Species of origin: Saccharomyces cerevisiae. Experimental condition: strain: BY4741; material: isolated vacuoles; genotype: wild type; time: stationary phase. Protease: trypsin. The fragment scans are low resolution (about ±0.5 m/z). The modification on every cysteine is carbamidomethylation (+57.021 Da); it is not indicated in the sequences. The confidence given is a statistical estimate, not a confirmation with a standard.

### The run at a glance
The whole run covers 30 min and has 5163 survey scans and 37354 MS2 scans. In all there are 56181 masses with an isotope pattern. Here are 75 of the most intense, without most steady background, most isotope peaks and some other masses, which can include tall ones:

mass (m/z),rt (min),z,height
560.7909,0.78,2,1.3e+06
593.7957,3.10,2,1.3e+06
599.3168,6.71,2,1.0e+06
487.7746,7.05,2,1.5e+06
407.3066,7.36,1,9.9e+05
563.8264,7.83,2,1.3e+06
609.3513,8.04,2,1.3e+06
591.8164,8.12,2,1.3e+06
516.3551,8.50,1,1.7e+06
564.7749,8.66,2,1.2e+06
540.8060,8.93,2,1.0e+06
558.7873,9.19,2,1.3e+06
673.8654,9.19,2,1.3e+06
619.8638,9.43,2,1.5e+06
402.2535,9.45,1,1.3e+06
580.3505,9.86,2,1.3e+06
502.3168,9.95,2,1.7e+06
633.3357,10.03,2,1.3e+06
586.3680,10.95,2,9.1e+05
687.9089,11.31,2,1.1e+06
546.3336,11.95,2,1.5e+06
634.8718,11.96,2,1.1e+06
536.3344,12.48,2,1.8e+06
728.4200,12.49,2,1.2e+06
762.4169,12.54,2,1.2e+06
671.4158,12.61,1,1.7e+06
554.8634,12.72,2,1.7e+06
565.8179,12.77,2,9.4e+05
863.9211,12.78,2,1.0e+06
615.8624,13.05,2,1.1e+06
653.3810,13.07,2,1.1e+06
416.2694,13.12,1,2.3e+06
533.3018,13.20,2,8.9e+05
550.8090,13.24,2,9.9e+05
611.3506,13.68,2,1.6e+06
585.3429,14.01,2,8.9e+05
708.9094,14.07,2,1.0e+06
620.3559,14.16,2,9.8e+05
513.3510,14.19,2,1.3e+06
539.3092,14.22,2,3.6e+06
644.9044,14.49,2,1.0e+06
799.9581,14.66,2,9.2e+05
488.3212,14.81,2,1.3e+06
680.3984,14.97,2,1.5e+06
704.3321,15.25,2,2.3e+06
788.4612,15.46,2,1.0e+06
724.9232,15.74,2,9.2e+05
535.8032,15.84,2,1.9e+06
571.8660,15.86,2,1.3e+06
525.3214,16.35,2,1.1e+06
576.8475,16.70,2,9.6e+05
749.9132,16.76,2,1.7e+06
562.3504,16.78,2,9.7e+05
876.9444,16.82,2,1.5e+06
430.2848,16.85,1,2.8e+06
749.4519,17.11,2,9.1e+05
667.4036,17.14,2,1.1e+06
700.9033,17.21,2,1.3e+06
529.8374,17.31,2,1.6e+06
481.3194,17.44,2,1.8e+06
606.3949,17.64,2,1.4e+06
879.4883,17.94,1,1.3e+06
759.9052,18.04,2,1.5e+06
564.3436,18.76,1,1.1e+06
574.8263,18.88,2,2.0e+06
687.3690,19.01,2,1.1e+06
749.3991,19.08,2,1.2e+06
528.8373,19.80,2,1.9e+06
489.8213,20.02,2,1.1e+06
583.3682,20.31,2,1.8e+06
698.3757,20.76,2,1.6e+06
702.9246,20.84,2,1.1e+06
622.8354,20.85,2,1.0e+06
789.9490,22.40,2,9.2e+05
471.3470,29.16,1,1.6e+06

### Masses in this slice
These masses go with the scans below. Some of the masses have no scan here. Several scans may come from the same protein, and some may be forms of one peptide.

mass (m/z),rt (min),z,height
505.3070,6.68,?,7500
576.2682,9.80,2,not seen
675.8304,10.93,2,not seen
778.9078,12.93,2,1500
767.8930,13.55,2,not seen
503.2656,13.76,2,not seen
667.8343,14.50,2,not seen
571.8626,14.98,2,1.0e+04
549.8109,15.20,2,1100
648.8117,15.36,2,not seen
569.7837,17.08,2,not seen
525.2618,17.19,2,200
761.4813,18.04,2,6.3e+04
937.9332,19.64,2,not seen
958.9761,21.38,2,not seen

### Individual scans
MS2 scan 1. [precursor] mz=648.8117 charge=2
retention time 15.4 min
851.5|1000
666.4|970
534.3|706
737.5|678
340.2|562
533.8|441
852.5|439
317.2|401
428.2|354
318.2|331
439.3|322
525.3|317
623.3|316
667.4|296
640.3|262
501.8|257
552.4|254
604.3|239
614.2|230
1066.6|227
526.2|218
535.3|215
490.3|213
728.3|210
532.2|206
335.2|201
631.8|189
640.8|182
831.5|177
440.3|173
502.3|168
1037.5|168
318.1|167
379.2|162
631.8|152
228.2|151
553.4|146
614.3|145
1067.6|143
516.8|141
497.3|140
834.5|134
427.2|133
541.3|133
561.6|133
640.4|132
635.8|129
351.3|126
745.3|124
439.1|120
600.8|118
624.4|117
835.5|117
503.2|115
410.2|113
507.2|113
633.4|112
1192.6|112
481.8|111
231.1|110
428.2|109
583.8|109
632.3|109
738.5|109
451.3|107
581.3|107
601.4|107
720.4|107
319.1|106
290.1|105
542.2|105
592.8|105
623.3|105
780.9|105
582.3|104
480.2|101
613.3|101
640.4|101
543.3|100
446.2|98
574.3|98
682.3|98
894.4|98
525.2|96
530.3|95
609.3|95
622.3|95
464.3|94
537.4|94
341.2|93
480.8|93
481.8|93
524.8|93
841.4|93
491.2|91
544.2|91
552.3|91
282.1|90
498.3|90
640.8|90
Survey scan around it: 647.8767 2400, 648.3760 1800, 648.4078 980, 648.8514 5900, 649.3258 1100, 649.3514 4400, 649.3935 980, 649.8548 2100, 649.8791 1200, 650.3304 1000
Fragment annotation: {"340.2": "y(3) +HAI", "439.3": "y(4) +V", "552.4": "y(5) +L", "666.4": "y(6) +N", "737.5": "y(7) +A", "851.5": "y(8) +N", "1066.6": "y(10) +SQ", "533.8": "y(10)(2+)", "231.1": "b(2) +DD", "318.1": "b(3) +S", "446.2": "b(4) +Q", "745.3": "b(7) +NAN", "720.4": "y(7)-NH3", "834.5": "y(8)-NH3", "428.2": "b(4)-H2O", "613.3": "b(6)-H2O", "614.2": "b(6)-NH3", "728.3": "b(7)-NH3", "841.4": "b(8)-NH3", "290.1": "a(3)", "532.2": "a(5)", "667.4": "y(6) 13C", "738.5": "y(7) 13C", "852.5": "y(8) 13C", "1067.6": "y(10) 13C"}
Rank 1: DDSQNANLVHAI
Confidence in the match: 0.99
Other possibilities: n/a
From: Nucleus-vacuole junction protein 2 (NVJ2, Q06833)

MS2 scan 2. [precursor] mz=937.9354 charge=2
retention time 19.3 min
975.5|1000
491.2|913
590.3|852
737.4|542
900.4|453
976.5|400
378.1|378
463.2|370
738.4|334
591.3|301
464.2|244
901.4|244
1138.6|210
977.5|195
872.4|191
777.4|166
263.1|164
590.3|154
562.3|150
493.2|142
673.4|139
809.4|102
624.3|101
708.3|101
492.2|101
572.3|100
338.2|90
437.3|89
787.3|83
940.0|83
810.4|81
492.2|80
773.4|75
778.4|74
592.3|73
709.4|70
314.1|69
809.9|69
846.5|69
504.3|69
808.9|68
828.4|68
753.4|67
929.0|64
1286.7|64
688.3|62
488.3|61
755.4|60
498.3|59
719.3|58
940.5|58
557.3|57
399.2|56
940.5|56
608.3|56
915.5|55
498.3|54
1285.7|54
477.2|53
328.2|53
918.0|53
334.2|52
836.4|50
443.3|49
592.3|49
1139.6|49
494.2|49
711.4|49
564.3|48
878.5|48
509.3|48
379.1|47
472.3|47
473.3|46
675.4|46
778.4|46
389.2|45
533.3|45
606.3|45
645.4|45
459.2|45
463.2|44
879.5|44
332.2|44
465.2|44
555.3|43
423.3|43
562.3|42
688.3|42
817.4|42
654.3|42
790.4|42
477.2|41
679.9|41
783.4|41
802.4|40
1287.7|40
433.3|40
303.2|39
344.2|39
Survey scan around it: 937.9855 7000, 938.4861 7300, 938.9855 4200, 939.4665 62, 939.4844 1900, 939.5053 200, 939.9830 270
Fragment annotation: {"338.2": "y(2) +YR", "437.3": "y(3) +V", "777.4": "y(6) +PNE", "878.5": "y(7) +T", "975.5": "y(8) +P", "1138.6": "y(9) +Y", "1285.7": "y(10) +F", "263.1": "b(2) +M(+15.99)D", "378.1": "b(3) +D", "491.2": "b(4) +I", "590.3": "b(5) +V", "737.4": "b(6) +F", "900.4": "b(7) +Y", "572.3": "b(5)-H2O", "719.3": "b(6)-H2O", "463.2": "a(4)", "562.3": "a(5)", "872.4": "a(7)", "379.1": "b(3) 13C", "492.2": "b(4) 13C", "738.4": "b(6) 13C", "778.4": "y(6) 13C", "901.4": "b(7) 13C", "976.5": "y(8) 13C", "1139.6": "y(9) 13C"}
Rank 1: M(+15.99)DDIVFYPTPNEVYR
Confidence in the match: 0.99
Other possibilities: n/a
From: Nucleus-vacuole junction protein 2 (NVJ2, Q06833)

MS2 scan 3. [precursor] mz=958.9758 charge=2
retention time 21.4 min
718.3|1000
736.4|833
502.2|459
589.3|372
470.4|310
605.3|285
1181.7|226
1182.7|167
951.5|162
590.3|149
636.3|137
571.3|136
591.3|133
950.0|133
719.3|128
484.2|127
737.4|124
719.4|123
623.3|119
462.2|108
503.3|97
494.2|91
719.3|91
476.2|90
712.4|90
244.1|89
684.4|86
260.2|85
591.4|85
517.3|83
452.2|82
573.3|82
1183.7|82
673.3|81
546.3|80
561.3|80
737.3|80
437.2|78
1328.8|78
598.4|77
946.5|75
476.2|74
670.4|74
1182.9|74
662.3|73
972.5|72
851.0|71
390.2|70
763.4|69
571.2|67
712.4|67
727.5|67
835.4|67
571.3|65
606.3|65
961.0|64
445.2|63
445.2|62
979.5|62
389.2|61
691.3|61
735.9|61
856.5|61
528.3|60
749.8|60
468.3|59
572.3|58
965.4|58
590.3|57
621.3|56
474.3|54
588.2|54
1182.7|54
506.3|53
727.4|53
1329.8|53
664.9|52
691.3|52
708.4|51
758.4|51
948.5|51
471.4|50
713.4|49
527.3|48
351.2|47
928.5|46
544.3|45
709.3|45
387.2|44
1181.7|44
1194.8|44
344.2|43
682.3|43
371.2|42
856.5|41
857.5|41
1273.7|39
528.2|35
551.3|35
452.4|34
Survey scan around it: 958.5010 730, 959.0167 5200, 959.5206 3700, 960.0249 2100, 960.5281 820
Fragment annotation: {"260.2": "y(2) +LK", "470.4": "y(4) +PI", "598.4": "y(5) +Q", "727.5": "y(6) +E", "856.5": "y(7) +E", "1181.7": "y(10) +PID", "1328.8": "y(11) +F", "664.9": "y(11)(2+)", "851.0": "y(15)(2+)", "389.2": "b(4)", "502.2": "b(5) +L", "589.3": "b(6) +S", "736.4": "b(7) +F", "946.5": "b(9) +PI", "452.4": "y(4)-H2O", "371.2": "b(4)-H2O", "484.2": "b(5)-H2O", "571.3": "b(6)-H2O", "718.3": "b(7)-H2O", "928.5": "b(9)-H2O", "474.3": "a(5)", "561.3": "a(6)", "708.4": "a(7)", "950.0": "parent-H2O(2+)", "471.4": "y(4) 13C", "503.3": "b(5) 13C", "590.3": "b(6) 13C", "719.3": "b(7)-H2O 13C", "737.3": "b(7) 13C", "857.5": "y(7) 13C", "1182.7": "y(10) 13C", "1329.8": "y(11) 13C"}
Rank 1: DTGDLSFPIDEEQPILK
Confidence in the match: 0.99
Other possibilities: n/a
From: Uncharacterized membrane protein YDL180W (YDL180W, Q12301)

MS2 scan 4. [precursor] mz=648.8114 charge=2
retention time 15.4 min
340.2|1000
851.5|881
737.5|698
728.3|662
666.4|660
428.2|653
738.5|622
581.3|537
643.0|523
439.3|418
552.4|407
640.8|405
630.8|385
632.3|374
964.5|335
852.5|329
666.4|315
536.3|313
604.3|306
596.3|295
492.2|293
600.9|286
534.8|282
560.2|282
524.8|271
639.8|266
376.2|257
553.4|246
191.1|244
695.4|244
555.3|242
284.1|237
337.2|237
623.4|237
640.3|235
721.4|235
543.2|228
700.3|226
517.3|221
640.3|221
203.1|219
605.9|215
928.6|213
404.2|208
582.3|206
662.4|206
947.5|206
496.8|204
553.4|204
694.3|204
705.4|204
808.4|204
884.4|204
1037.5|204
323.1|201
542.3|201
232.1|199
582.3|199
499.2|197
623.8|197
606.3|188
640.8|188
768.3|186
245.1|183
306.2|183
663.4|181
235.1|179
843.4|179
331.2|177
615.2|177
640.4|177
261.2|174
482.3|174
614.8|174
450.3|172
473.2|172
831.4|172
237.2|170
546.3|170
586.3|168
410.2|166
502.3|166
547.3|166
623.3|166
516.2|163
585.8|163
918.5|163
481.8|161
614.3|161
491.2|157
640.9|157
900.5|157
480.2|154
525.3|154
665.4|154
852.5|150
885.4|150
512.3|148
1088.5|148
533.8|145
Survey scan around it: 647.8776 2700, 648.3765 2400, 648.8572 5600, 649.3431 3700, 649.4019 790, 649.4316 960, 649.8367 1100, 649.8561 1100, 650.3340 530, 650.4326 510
The same precursor as scan 1 and at about the same time. Recurring here: that scan's y(3), y(4), y(5), y(6), y(7), y(8) and y(10)(2+).
Fragment annotation: {"340.2": "y(3) +HAI", "439.3": "y(4) +V", "552.4": "y(5) +L", "666.4": "y(6) +N", "737.5": "y(7) +A", "851.5": "y(8) +N", "533.8": "y(10)(2+) +SQ", "560.2": "b(5)", "428.2": "b(4)-H2O", "542.3": "b(5)-H2O", "543.2": "b(5)-NH3", "614.3": "b(6)-NH3", "728.3": "b(7)-NH3", "203.1": "a(2) or y(2)", "639.8": "parent-H2O(2+)", "852.5": "y(8) 13C"}
Rank 1: DDSQNANLVHAI
Confidence in the match: 0.99
Other possibilities: n/a
From: Nucleus-vacuole junction protein 2 (NVJ2, Q06833)

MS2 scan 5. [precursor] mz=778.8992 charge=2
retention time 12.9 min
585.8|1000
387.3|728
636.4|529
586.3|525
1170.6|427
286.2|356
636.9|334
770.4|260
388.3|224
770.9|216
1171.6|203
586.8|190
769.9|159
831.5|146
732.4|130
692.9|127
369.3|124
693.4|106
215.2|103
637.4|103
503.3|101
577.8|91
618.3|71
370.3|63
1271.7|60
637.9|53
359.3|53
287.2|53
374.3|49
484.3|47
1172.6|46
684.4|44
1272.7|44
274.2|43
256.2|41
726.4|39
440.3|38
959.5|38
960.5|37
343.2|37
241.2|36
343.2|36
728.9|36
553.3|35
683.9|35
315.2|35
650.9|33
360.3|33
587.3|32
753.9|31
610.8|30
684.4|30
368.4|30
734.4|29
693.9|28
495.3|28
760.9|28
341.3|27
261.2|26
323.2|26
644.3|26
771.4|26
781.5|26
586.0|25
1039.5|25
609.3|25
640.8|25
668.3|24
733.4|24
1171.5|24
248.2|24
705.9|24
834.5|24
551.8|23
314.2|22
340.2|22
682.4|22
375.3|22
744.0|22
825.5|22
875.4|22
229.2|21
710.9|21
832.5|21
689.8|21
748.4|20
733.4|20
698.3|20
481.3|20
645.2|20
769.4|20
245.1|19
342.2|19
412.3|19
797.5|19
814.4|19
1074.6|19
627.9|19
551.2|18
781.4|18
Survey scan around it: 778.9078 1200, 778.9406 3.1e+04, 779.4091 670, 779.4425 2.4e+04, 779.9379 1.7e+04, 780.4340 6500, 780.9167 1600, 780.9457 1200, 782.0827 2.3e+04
Fragment annotation: {"261.2": "y(2) +NK", "374.3": "y(3) +L", "503.3": "y(4) +E", "618.3": "y(5) +D", "732.4": "y(6) +N", "831.5": "y(7) +V", "959.5": "y(8) +Q", "1170.6": "y(10) +PN", "585.8": "y(10)(2+)", "1271.7": "y(11) +T", "636.4": "y(11)(2+)", "692.9": "y(12)(2+) +L", "286.2": "b(3) +TAL", "387.3": "b(4) +T", "484.3": "b(5) +P", "726.4": "b(7) +NQ", "825.5": "b(8) +V", "369.3": "b(4)-H2O", "359.3": "a(4)", "769.9": "parent-H2O(2+)", "388.3": "b(4) 13C", "733.4": "y(6) 13C", "832.5": "y(7) 13C", "1171.5": "y(10) 13C", "1272.7": "y(11) 13C"}
Rank 1: TALTPNQVNDELNK
Confidence in the match: 0.99
Other possibilities: n/a
From: V-type proton ATPase subunit E (VMA4, P22203)

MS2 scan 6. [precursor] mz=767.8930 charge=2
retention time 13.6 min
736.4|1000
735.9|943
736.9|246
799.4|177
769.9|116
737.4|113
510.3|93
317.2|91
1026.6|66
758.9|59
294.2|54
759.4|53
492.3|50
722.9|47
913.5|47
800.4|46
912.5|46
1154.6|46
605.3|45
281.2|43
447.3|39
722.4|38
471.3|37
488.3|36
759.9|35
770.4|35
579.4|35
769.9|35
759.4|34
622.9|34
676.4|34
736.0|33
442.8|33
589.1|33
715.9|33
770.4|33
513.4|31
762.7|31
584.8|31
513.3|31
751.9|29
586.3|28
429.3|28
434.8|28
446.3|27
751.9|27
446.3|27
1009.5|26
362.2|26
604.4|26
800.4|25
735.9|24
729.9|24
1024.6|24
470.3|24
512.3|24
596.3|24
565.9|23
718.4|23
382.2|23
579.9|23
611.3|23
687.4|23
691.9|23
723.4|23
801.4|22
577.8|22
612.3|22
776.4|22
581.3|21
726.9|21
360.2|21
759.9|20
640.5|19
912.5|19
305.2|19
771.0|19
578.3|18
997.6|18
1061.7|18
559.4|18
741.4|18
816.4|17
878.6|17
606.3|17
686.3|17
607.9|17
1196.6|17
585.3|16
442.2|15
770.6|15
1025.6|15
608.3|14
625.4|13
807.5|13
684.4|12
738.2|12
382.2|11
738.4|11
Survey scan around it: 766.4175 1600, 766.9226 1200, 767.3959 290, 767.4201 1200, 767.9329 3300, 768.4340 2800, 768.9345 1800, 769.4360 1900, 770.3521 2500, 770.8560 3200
Fragment annotation: {"294.2": "y(2) +M(+15.99)K", "510.3": "y(4) +ES", "736.4": "y(6) +LI", "470.3": "b(4)", "684.4": "b(6) +DV", "799.4": "b(7) +D", "912.5": "b(8) +L", "1154.6": "b(10) +IE", "492.3": "y(4)-H2O", "718.4": "y(6)-H2O", "800.4": "b(7) 13C"}
Rank 1: ALERDVDLIESM(+15.99)K
Confidence in the match: 0.99
Other possibilities: n/a
From: V-type proton ATPase subunit E (VMA4, P22203)

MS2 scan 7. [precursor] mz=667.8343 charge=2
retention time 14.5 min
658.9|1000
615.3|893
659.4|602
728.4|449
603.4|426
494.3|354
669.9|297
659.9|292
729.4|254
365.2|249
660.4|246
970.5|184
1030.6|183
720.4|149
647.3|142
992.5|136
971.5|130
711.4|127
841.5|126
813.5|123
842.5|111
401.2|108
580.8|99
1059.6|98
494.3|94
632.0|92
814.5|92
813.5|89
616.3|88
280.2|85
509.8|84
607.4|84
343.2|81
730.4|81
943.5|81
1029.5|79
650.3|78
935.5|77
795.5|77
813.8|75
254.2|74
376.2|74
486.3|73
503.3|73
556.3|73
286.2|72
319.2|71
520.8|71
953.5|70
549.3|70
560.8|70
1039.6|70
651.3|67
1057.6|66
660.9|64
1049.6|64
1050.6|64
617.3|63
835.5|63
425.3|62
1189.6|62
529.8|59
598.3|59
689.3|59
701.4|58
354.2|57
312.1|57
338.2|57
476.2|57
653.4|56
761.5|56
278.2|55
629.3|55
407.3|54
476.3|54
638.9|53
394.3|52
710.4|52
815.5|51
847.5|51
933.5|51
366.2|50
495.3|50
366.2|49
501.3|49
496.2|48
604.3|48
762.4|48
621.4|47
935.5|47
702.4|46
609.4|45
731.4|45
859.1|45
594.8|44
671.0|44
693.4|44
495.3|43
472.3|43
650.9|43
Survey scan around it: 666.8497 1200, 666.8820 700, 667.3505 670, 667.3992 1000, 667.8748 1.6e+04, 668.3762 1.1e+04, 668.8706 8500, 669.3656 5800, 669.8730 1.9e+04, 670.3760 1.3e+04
Fragment annotation: {"278.2": "y(2) +MK", "365.2": "y(3) +S", "494.3": "y(4) +E", "607.4": "y(5) +I", "720.4": "y(6) +L", "835.5": "y(7) +D", "1049.6": "y(9) +DV", "603.4": "y(10)(2+) +R", "286.2": "b(2) +ER", "401.2": "b(3) +D", "615.3": "b(5) +VD", "728.4": "b(6) +L", "841.5": "b(7) +I", "970.5": "b(8) +E", "1057.6": "b(9) +S", "476.2": "y(4)-H2O", "598.3": "b(5)-NH3", "710.4": "b(6)-H2O", "711.4": "b(6)-NH3", "953.5": "b(8)-NH3", "1039.6": "b(9)-H2O", "472.3": "a(4)", "813.5": "a(7)", "1029.5": "a(9)", "658.9": "parent-H2O(2+)", "366.2": "y(3) 13C", "616.3": "b(5) 13C", "729.4": "b(6) 13C", "971.5": "b(8) 13C"}
Rank 1: ERDVDLIESMK
Confidence in the match: 0.99
Other possibilities: n/a
From: V-type proton ATPase subunit E (VMA4, P22203)

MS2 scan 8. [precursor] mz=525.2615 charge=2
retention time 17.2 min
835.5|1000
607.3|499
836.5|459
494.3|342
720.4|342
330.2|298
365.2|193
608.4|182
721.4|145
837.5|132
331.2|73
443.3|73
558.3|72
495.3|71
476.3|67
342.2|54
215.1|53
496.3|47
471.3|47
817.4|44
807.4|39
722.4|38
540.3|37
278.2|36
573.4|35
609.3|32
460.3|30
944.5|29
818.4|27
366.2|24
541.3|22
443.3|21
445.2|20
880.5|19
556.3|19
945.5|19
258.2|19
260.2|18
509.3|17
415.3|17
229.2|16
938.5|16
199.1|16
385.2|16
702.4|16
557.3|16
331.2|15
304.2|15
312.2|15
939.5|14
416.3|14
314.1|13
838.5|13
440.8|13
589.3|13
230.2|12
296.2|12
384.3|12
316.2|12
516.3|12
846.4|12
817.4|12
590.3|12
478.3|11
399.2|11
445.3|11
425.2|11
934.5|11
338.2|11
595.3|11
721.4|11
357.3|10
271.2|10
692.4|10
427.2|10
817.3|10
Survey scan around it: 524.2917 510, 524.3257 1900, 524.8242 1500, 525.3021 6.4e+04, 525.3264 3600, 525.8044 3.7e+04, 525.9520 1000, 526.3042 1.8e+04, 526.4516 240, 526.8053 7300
Relative to scan 7, this peptide measures about 285.15 Da lighter. Shared peaks include that scan's y(2), y(3), y(4), y(5), y(6) and y(7). Moved by the same mass: that scan's b(5) to 330.2 (b(3) here), b(6) to 443.3 (b(4) here).
Fragment annotation: {"278.2": "y(2) +MK", "365.2": "y(3) +S", "494.3": "y(4) +E", "607.3": "y(5) +I", "720.4": "y(6) +L", "835.5": "y(7) +D", "215.1": "b(2) +DV", "330.2": "b(3) +D", "443.3": "b(4) +L", "476.3": "y(4)-H2O", "817.4": "y(7)-H2O", "366.2": "y(3) 13C", "495.3": "y(4) 13C", "608.4": "y(5) 13C", "721.4": "y(6) 13C", "836.5": "y(7) 13C"}
Rank 1: DVDLIESMK
Confidence in the match: 0.99
Other possibilities: n/a
From: V-type proton ATPase subunit E (VMA4, P22203)

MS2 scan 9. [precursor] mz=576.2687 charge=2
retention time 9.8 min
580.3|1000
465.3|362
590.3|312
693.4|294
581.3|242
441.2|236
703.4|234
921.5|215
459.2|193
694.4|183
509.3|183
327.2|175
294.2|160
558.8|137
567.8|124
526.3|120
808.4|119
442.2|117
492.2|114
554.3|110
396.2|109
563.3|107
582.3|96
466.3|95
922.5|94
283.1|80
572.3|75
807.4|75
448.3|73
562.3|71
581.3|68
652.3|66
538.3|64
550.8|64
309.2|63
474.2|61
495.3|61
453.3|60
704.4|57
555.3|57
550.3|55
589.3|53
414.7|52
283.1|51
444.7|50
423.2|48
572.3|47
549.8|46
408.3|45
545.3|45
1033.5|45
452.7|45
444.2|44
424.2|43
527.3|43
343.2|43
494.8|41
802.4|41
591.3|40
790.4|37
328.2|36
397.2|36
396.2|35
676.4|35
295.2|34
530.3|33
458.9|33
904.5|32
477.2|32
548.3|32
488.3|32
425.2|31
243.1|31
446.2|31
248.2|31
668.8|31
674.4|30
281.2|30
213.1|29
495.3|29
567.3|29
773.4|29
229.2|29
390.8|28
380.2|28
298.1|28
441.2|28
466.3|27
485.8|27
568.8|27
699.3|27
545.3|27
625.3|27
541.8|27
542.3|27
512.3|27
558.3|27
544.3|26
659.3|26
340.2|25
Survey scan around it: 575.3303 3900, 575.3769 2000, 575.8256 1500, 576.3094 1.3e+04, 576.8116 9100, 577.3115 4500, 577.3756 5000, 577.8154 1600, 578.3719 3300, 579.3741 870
Fragment annotation: {"294.2": "y(2) +FK", "408.3": "y(3) +N", "465.3": "y(4) +G", "580.3": "y(5) +D", "693.4": "y(6) +I", "807.4": "y(7) +N", "921.5": "y(8) +N", "459.2": "b(4)", "572.3": "b(5) +I", "448.3": "y(4)-NH3", "562.3": "y(5)-H2O", "563.3": "y(5)-NH3", "676.4": "y(6)-NH3", "790.4": "y(7)-NH3", "904.5": "y(8)-NH3", "213.1": "b(2)-H2O", "327.2": "b(3)-H2O", "441.2": "b(4)-H2O", "554.3": "b(5)-H2O", "466.3": "y(4) 13C", "581.3": "y(5) 13C", "922.5": "y(8) 13C"}
Rank 1: ETNNIDGNFK
Confidence in the match: 0.99
Other possibilities: n/a
From: V-type proton ATPase subunit E (VMA4, P22203)

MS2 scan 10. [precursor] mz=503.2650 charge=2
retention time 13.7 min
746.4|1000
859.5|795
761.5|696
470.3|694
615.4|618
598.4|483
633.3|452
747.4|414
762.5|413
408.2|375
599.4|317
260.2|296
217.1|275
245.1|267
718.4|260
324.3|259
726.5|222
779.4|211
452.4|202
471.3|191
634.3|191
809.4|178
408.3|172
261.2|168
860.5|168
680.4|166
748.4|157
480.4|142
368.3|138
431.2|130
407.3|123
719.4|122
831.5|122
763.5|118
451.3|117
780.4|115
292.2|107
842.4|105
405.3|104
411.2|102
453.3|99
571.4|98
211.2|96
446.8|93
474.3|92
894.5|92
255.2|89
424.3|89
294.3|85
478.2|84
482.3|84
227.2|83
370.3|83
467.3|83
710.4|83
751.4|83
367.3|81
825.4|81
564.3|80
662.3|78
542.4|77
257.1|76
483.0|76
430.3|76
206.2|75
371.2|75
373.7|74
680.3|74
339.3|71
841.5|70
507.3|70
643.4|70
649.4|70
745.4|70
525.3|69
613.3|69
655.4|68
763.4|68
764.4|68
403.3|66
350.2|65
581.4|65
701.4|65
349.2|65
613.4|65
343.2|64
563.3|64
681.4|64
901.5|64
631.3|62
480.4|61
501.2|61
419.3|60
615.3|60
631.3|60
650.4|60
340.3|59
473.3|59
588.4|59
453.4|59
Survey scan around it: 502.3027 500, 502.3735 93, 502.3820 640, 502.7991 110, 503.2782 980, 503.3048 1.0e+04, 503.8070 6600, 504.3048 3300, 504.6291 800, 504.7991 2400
Fragment annotation: {"260.2": "y(2) +LQ", "470.3": "y(4) +PI", "598.4": "y(5) +K", "761.5": "y(6) +Y", "245.1": "b(2) +DE", "408.2": "b(3) +Y", "633.3": "b(5) +KP", "746.4": "b(6) +I", "859.5": "b(7) +L", "581.4": "y(5)-NH3", "615.3": "b(5)-H2O", "841.5": "b(7)-H2O", "842.4": "b(7)-NH3", "217.1": "a(2)", "471.3": "y(4) 13C", "634.3": "b(5) 13C", "747.4": "b(6) 13C", "762.5": "y(6) 13C", "860.5": "b(7) 13C"}
Rank 1: DEYKPILQ
Confidence in the match: 0.99
Other possibilities: n/a
From: V-type proton ATPase subunit E (VMA4, P22203)

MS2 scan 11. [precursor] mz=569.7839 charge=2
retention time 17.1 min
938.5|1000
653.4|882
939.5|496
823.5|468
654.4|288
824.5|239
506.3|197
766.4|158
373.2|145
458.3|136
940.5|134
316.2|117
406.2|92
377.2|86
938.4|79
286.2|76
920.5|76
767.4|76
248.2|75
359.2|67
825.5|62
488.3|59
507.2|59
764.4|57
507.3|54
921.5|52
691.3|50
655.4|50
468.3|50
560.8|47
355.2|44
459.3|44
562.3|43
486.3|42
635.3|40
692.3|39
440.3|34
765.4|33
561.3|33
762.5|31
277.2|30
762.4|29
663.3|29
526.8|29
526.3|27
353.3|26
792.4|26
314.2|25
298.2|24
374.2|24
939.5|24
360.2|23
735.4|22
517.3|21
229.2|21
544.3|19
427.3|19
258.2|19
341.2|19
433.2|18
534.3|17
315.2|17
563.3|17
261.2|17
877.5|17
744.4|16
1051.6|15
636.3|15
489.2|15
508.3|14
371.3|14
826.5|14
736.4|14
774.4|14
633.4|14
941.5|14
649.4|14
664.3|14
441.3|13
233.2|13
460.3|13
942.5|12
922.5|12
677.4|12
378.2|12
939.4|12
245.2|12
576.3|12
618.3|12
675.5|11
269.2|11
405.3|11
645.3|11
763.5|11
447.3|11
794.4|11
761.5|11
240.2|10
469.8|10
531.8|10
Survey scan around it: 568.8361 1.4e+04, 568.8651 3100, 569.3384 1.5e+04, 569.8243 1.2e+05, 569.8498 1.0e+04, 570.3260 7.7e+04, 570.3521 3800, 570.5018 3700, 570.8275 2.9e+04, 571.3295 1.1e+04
Fragment annotation: {"248.2": "y(2) +TK", "377.2": "y(3) +E", "506.3": "y(4) +E", "653.4": "y(5) +F", "766.4": "y(6) +I", "823.5": "y(7) +G", "938.5": "y(8) +D", "526.3": "y(9)(2+) +L", "316.2": "b(3) +SLD", "373.2": "b(4) +G", "486.3": "b(5) +I", "762.5": "b(7) +FE", "359.2": "y(3)-H2O", "488.3": "y(4)-H2O", "635.3": "y(5)-H2O", "920.5": "y(8)-H2O", "298.2": "b(3)-H2O", "355.2": "b(4)-H2O", "468.3": "b(5)-H2O", "458.3": "a(5)", "560.8": "parent-H2O(2+)", "374.2": "b(4) 13C", "378.2": "y(3) 13C", "507.2": "y(4) 13C", "654.4": "y(5) 13C", "763.5": "b(7) 13C", "767.4": "y(6) 13C", "824.5": "y(7) 13C", "939.4": "y(8) 13C"}
Rank 1: SLDGIFEETK
Confidence in the match: 0.99
Other possibilities: n/a
From: V-type proton ATPase subunit E (VMA4, P22203)

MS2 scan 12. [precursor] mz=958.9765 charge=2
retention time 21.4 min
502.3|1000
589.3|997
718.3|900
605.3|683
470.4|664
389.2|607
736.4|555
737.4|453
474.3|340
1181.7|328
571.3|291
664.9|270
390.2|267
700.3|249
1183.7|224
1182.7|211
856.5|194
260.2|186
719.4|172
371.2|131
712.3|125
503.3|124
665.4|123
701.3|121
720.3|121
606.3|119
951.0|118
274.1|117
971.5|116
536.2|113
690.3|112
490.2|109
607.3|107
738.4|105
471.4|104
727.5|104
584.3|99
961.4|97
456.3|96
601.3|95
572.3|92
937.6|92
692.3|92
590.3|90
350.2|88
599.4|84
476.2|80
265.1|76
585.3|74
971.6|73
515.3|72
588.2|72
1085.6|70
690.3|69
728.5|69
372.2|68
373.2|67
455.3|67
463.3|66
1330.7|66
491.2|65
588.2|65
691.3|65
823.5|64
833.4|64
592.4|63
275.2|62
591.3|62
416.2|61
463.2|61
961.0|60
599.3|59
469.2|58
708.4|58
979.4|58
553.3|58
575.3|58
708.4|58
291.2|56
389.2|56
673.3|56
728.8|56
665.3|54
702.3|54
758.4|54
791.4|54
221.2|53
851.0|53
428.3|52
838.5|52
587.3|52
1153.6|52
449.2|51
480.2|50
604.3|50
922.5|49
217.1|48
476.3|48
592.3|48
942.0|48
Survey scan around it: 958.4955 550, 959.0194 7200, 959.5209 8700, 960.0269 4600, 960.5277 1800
The same precursor as scan 3 and at about the same time. Shared peaks include scan 3's b(7), y(2), y(4), y(6), y(7), y(10), y(11)(2+) and y(15)(2+).
Fragment annotation: {"260.2": "y(2) +LK", "470.4": "y(4) +PI", "727.5": "y(6) +EQ", "856.5": "y(7) +E", "971.5": "y(8) +D", "1181.7": "y(10) +PI", "664.9": "y(11)(2+) +F", "851.0": "y(15)(2+)", "217.1": "b(2) +DT", "274.1": "b(3) +G", "389.2": "b(4) +D", "502.3": "b(5) +L", "589.3": "b(6) +S", "736.4": "b(7) +F", "833.4": "b(8) +P", "838.5": "y(7)-H2O", "371.2": "b(4)-H2O", "571.3": "b(6)-H2O", "718.3": "b(7)-H2O", "474.3": "a(5)", "471.4": "y(4) 13C", "503.3": "b(5) 13C", "572.3": "b(6)-H2O 13C", "590.3": "b(6) 13C", "719.4": "b(7)-H2O 13C", "1182.7": "y(10) 13C"}
Rank 1: DTGDLSFPIDEEQPILK
Confidence in the match: 0.99
Other possibilities: n/a
From: Uncharacterized membrane protein YDL180W (YDL180W, Q12301)

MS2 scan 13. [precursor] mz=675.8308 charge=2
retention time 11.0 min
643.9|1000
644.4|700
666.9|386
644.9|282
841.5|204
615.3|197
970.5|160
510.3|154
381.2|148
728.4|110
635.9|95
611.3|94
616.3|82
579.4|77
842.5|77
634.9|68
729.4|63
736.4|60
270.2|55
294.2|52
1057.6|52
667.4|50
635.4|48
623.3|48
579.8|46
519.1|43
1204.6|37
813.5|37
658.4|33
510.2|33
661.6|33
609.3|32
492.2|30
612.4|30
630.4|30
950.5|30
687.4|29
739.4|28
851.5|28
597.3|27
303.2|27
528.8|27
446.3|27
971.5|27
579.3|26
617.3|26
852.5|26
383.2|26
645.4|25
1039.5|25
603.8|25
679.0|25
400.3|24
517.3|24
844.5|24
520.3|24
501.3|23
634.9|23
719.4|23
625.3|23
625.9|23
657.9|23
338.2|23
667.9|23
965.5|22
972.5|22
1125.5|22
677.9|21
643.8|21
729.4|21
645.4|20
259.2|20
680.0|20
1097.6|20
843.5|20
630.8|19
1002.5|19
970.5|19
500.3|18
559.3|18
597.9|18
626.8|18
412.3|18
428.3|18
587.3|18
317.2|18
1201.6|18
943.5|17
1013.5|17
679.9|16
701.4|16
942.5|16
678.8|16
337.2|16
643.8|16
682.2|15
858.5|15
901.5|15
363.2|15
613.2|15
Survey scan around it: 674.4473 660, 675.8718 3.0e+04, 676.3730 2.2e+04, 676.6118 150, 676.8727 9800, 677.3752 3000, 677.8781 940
Against scan 7, the neutral mass is about 15.99 Da heavier. Shared peaks include scan 7's b(5), b(6), b(7), b(8) and b(9). Moved by the same mass: scan 7's y(2) to 294.2, y(3) to 381.2, y(4) to 510.3, y(5) to 623.3, y(6) to 736.4.
Fragment annotation: {"294.2": "y(2) +M(+15.99)K", "381.2": "y(3) +S", "510.3": "y(4) +E", "623.3": "y(5) +I", "736.4": "y(6) +L", "851.5": "y(7) +D", "950.5": "y(8) +V", "611.3": "y(10)(2+) +RD", "615.3": "b(5)", "728.4": "b(6) +L", "841.5": "b(7) +I", "970.5": "b(8) +E", "1057.6": "b(9) +S", "492.2": "y(4)-H2O", "719.4": "y(6)-NH3", "383.2": "b(3)-H2O", "597.3": "b(5)-H2O", "1039.5": "b(9)-H2O", "813.5": "a(7)", "666.9": "parent-H2O(2+)", "616.3": "b(5) 13C", "729.4": "b(6) 13C", "842.5": "b(7) 13C", "971.5": "b(8) 13C"}
Rank 1: ERDVDLIESM(+15.99)K
Confidence in the match: 0.99
Other possibilities: n/a
From: V-type proton ATPase subunit E (VMA4, P22203)

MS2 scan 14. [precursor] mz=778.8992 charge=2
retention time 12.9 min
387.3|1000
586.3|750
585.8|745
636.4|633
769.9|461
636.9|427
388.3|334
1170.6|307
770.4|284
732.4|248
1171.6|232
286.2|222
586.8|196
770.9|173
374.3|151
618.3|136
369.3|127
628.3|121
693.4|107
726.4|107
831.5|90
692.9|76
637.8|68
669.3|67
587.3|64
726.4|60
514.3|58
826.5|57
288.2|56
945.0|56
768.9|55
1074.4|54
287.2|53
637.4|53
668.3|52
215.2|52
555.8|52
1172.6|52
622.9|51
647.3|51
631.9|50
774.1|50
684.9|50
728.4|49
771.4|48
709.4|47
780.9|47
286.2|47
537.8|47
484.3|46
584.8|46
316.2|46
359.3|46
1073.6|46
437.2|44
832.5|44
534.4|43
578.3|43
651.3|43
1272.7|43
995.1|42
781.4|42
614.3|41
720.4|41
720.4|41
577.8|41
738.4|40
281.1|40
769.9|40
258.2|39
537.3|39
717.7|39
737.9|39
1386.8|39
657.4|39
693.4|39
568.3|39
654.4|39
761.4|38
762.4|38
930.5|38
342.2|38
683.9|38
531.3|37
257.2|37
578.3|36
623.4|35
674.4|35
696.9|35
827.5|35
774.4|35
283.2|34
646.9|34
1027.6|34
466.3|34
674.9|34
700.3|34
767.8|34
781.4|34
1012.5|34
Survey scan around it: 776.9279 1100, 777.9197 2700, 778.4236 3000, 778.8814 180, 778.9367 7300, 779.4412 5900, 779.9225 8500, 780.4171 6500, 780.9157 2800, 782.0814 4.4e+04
The same precursor as scan 5 and at about the same time. Recurring here: scan 5's b(7), y(3), y(5), y(6), y(7), y(10), y(10)(2+) and y(11)(2+).
Fragment annotation: {"374.3": "y(3) +LNK", "618.3": "y(5) +DE", "732.4": "y(6) +N", "831.5": "y(7) +V", "1073.6": "y(9) +NQ", "1170.6": "y(10) +P", "585.8": "y(10)(2+)", "636.4": "y(11)(2+) +T", "286.2": "b(3) +TAL", "387.3": "b(4) +T", "484.3": "b(5) +P", "726.4": "b(7) +NQ", "369.3": "b(4)-H2O", "466.3": "b(5)-H2O", "709.4": "b(7)-NH3", "258.2": "a(3)", "359.3": "a(4)", "769.9": "parent-H2O(2+)", "388.3": "b(4) 13C", "832.5": "y(7) 13C", "1171.6": "y(10) 13C"}
Rank 1: TALTPNQVNDELNK
Confidence in the match: 0.99
Other possibilities: n/a
From: V-type proton ATPase subunit E (VMA4, P22203)

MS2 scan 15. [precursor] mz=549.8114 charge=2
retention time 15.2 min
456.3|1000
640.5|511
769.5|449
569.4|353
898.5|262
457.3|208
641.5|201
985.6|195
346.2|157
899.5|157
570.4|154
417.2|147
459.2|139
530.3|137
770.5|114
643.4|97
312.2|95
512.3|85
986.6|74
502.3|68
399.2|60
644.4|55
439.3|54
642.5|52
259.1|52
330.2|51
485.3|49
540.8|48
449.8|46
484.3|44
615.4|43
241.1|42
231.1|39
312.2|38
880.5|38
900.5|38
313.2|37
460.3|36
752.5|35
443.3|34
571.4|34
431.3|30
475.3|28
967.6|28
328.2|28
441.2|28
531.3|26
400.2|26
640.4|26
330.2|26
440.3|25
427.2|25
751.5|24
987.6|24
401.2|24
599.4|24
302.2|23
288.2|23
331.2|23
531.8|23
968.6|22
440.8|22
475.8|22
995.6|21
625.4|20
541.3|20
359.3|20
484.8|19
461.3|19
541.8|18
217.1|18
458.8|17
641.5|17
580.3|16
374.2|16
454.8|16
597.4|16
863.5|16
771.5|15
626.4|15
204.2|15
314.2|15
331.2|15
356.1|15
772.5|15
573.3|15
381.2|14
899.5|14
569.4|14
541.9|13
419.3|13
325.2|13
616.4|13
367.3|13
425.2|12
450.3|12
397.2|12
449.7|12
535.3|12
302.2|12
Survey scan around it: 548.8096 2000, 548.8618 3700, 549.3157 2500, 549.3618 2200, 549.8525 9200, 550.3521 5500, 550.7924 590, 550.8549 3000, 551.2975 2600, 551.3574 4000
Fragment annotation: {"288.2": "y(2) +IR", "456.3": "y(4) +PA", "569.4": "y(5) +L", "640.5": "y(6) +A", "769.5": "y(7) +E", "898.5": "y(8) +E", "449.8": "y(8)(2+)", "985.6": "y(9) +S", "330.2": "b(3) +LSE", "459.2": "b(4) +E", "530.3": "b(5) +A", "643.4": "b(6) +L", "439.3": "y(4)-NH3", "751.5": "y(7)-H2O", "752.5": "y(7)-NH3", "880.5": "y(8)-H2O", "967.6": "y(9)-H2O", "312.2": "b(3)-H2O", "441.2": "b(4)-H2O", "512.3": "b(5)-H2O", "625.4": "b(6)-H2O", "302.2": "a(3)", "431.3": "a(4)", "502.3": "a(5)", "615.4": "a(6)", "457.3": "y(4) 13C", "460.3": "b(4) 13C", "531.3": "b(5) 13C", "570.4": "y(5) 13C", "641.5": "y(6) 13C", "644.4": "b(6) 13C", "770.5": "y(7) 13C", "899.5": "y(8) 13C", "986.6": "y(9) 13C"}
Rank 1: LSEEALPAIR
Confidence in the match: 0.99
Other possibilities: n/a
From: V-type proton ATPase subunit E (VMA4, P22203)

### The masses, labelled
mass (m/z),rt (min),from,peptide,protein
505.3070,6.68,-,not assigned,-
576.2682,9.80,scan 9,ETNNIDGNFK,VMA4
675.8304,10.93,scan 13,ERDVDLIESM(+15.99)K,VMA4
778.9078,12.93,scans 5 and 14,TALTPNQVNDELNK,VMA4
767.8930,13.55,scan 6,ALERDVDLIESM(+15.99)K,VMA4
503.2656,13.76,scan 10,DEYKPILQ,VMA4
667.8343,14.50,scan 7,ERDVDLIESMK,VMA4
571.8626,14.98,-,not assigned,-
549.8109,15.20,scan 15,LSEEALPAIR,VMA4
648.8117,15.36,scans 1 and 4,DDSQNANLVHAI,NVJ2
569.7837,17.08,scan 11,SLDGIFEETK,VMA4
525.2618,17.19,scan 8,DVDLIESMK,VMA4
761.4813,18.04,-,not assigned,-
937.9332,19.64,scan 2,M(+15.99)DDIVFYPTPNEVYR,NVJ2
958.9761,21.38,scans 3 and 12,DTGDLSFPIDEEQPILK,YDL180W

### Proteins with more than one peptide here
- Scans 1, 2 and 4: 2 peptides of Nucleus-vacuole junction protein 2 (NVJ2, Q06833). These scans cover residues 146-157 and 489-503 of its 770 residues.
- Scans 5, 6, 7, 8, 9, 10, 11, 13, 14 and 15: 8 peptides of V-type proton ATPase subunit E (VMA4, P22203). These scans cover residues 6-19, 54-63, 95-104, 115-122, 141-153 and 210-219 of its 233 residues.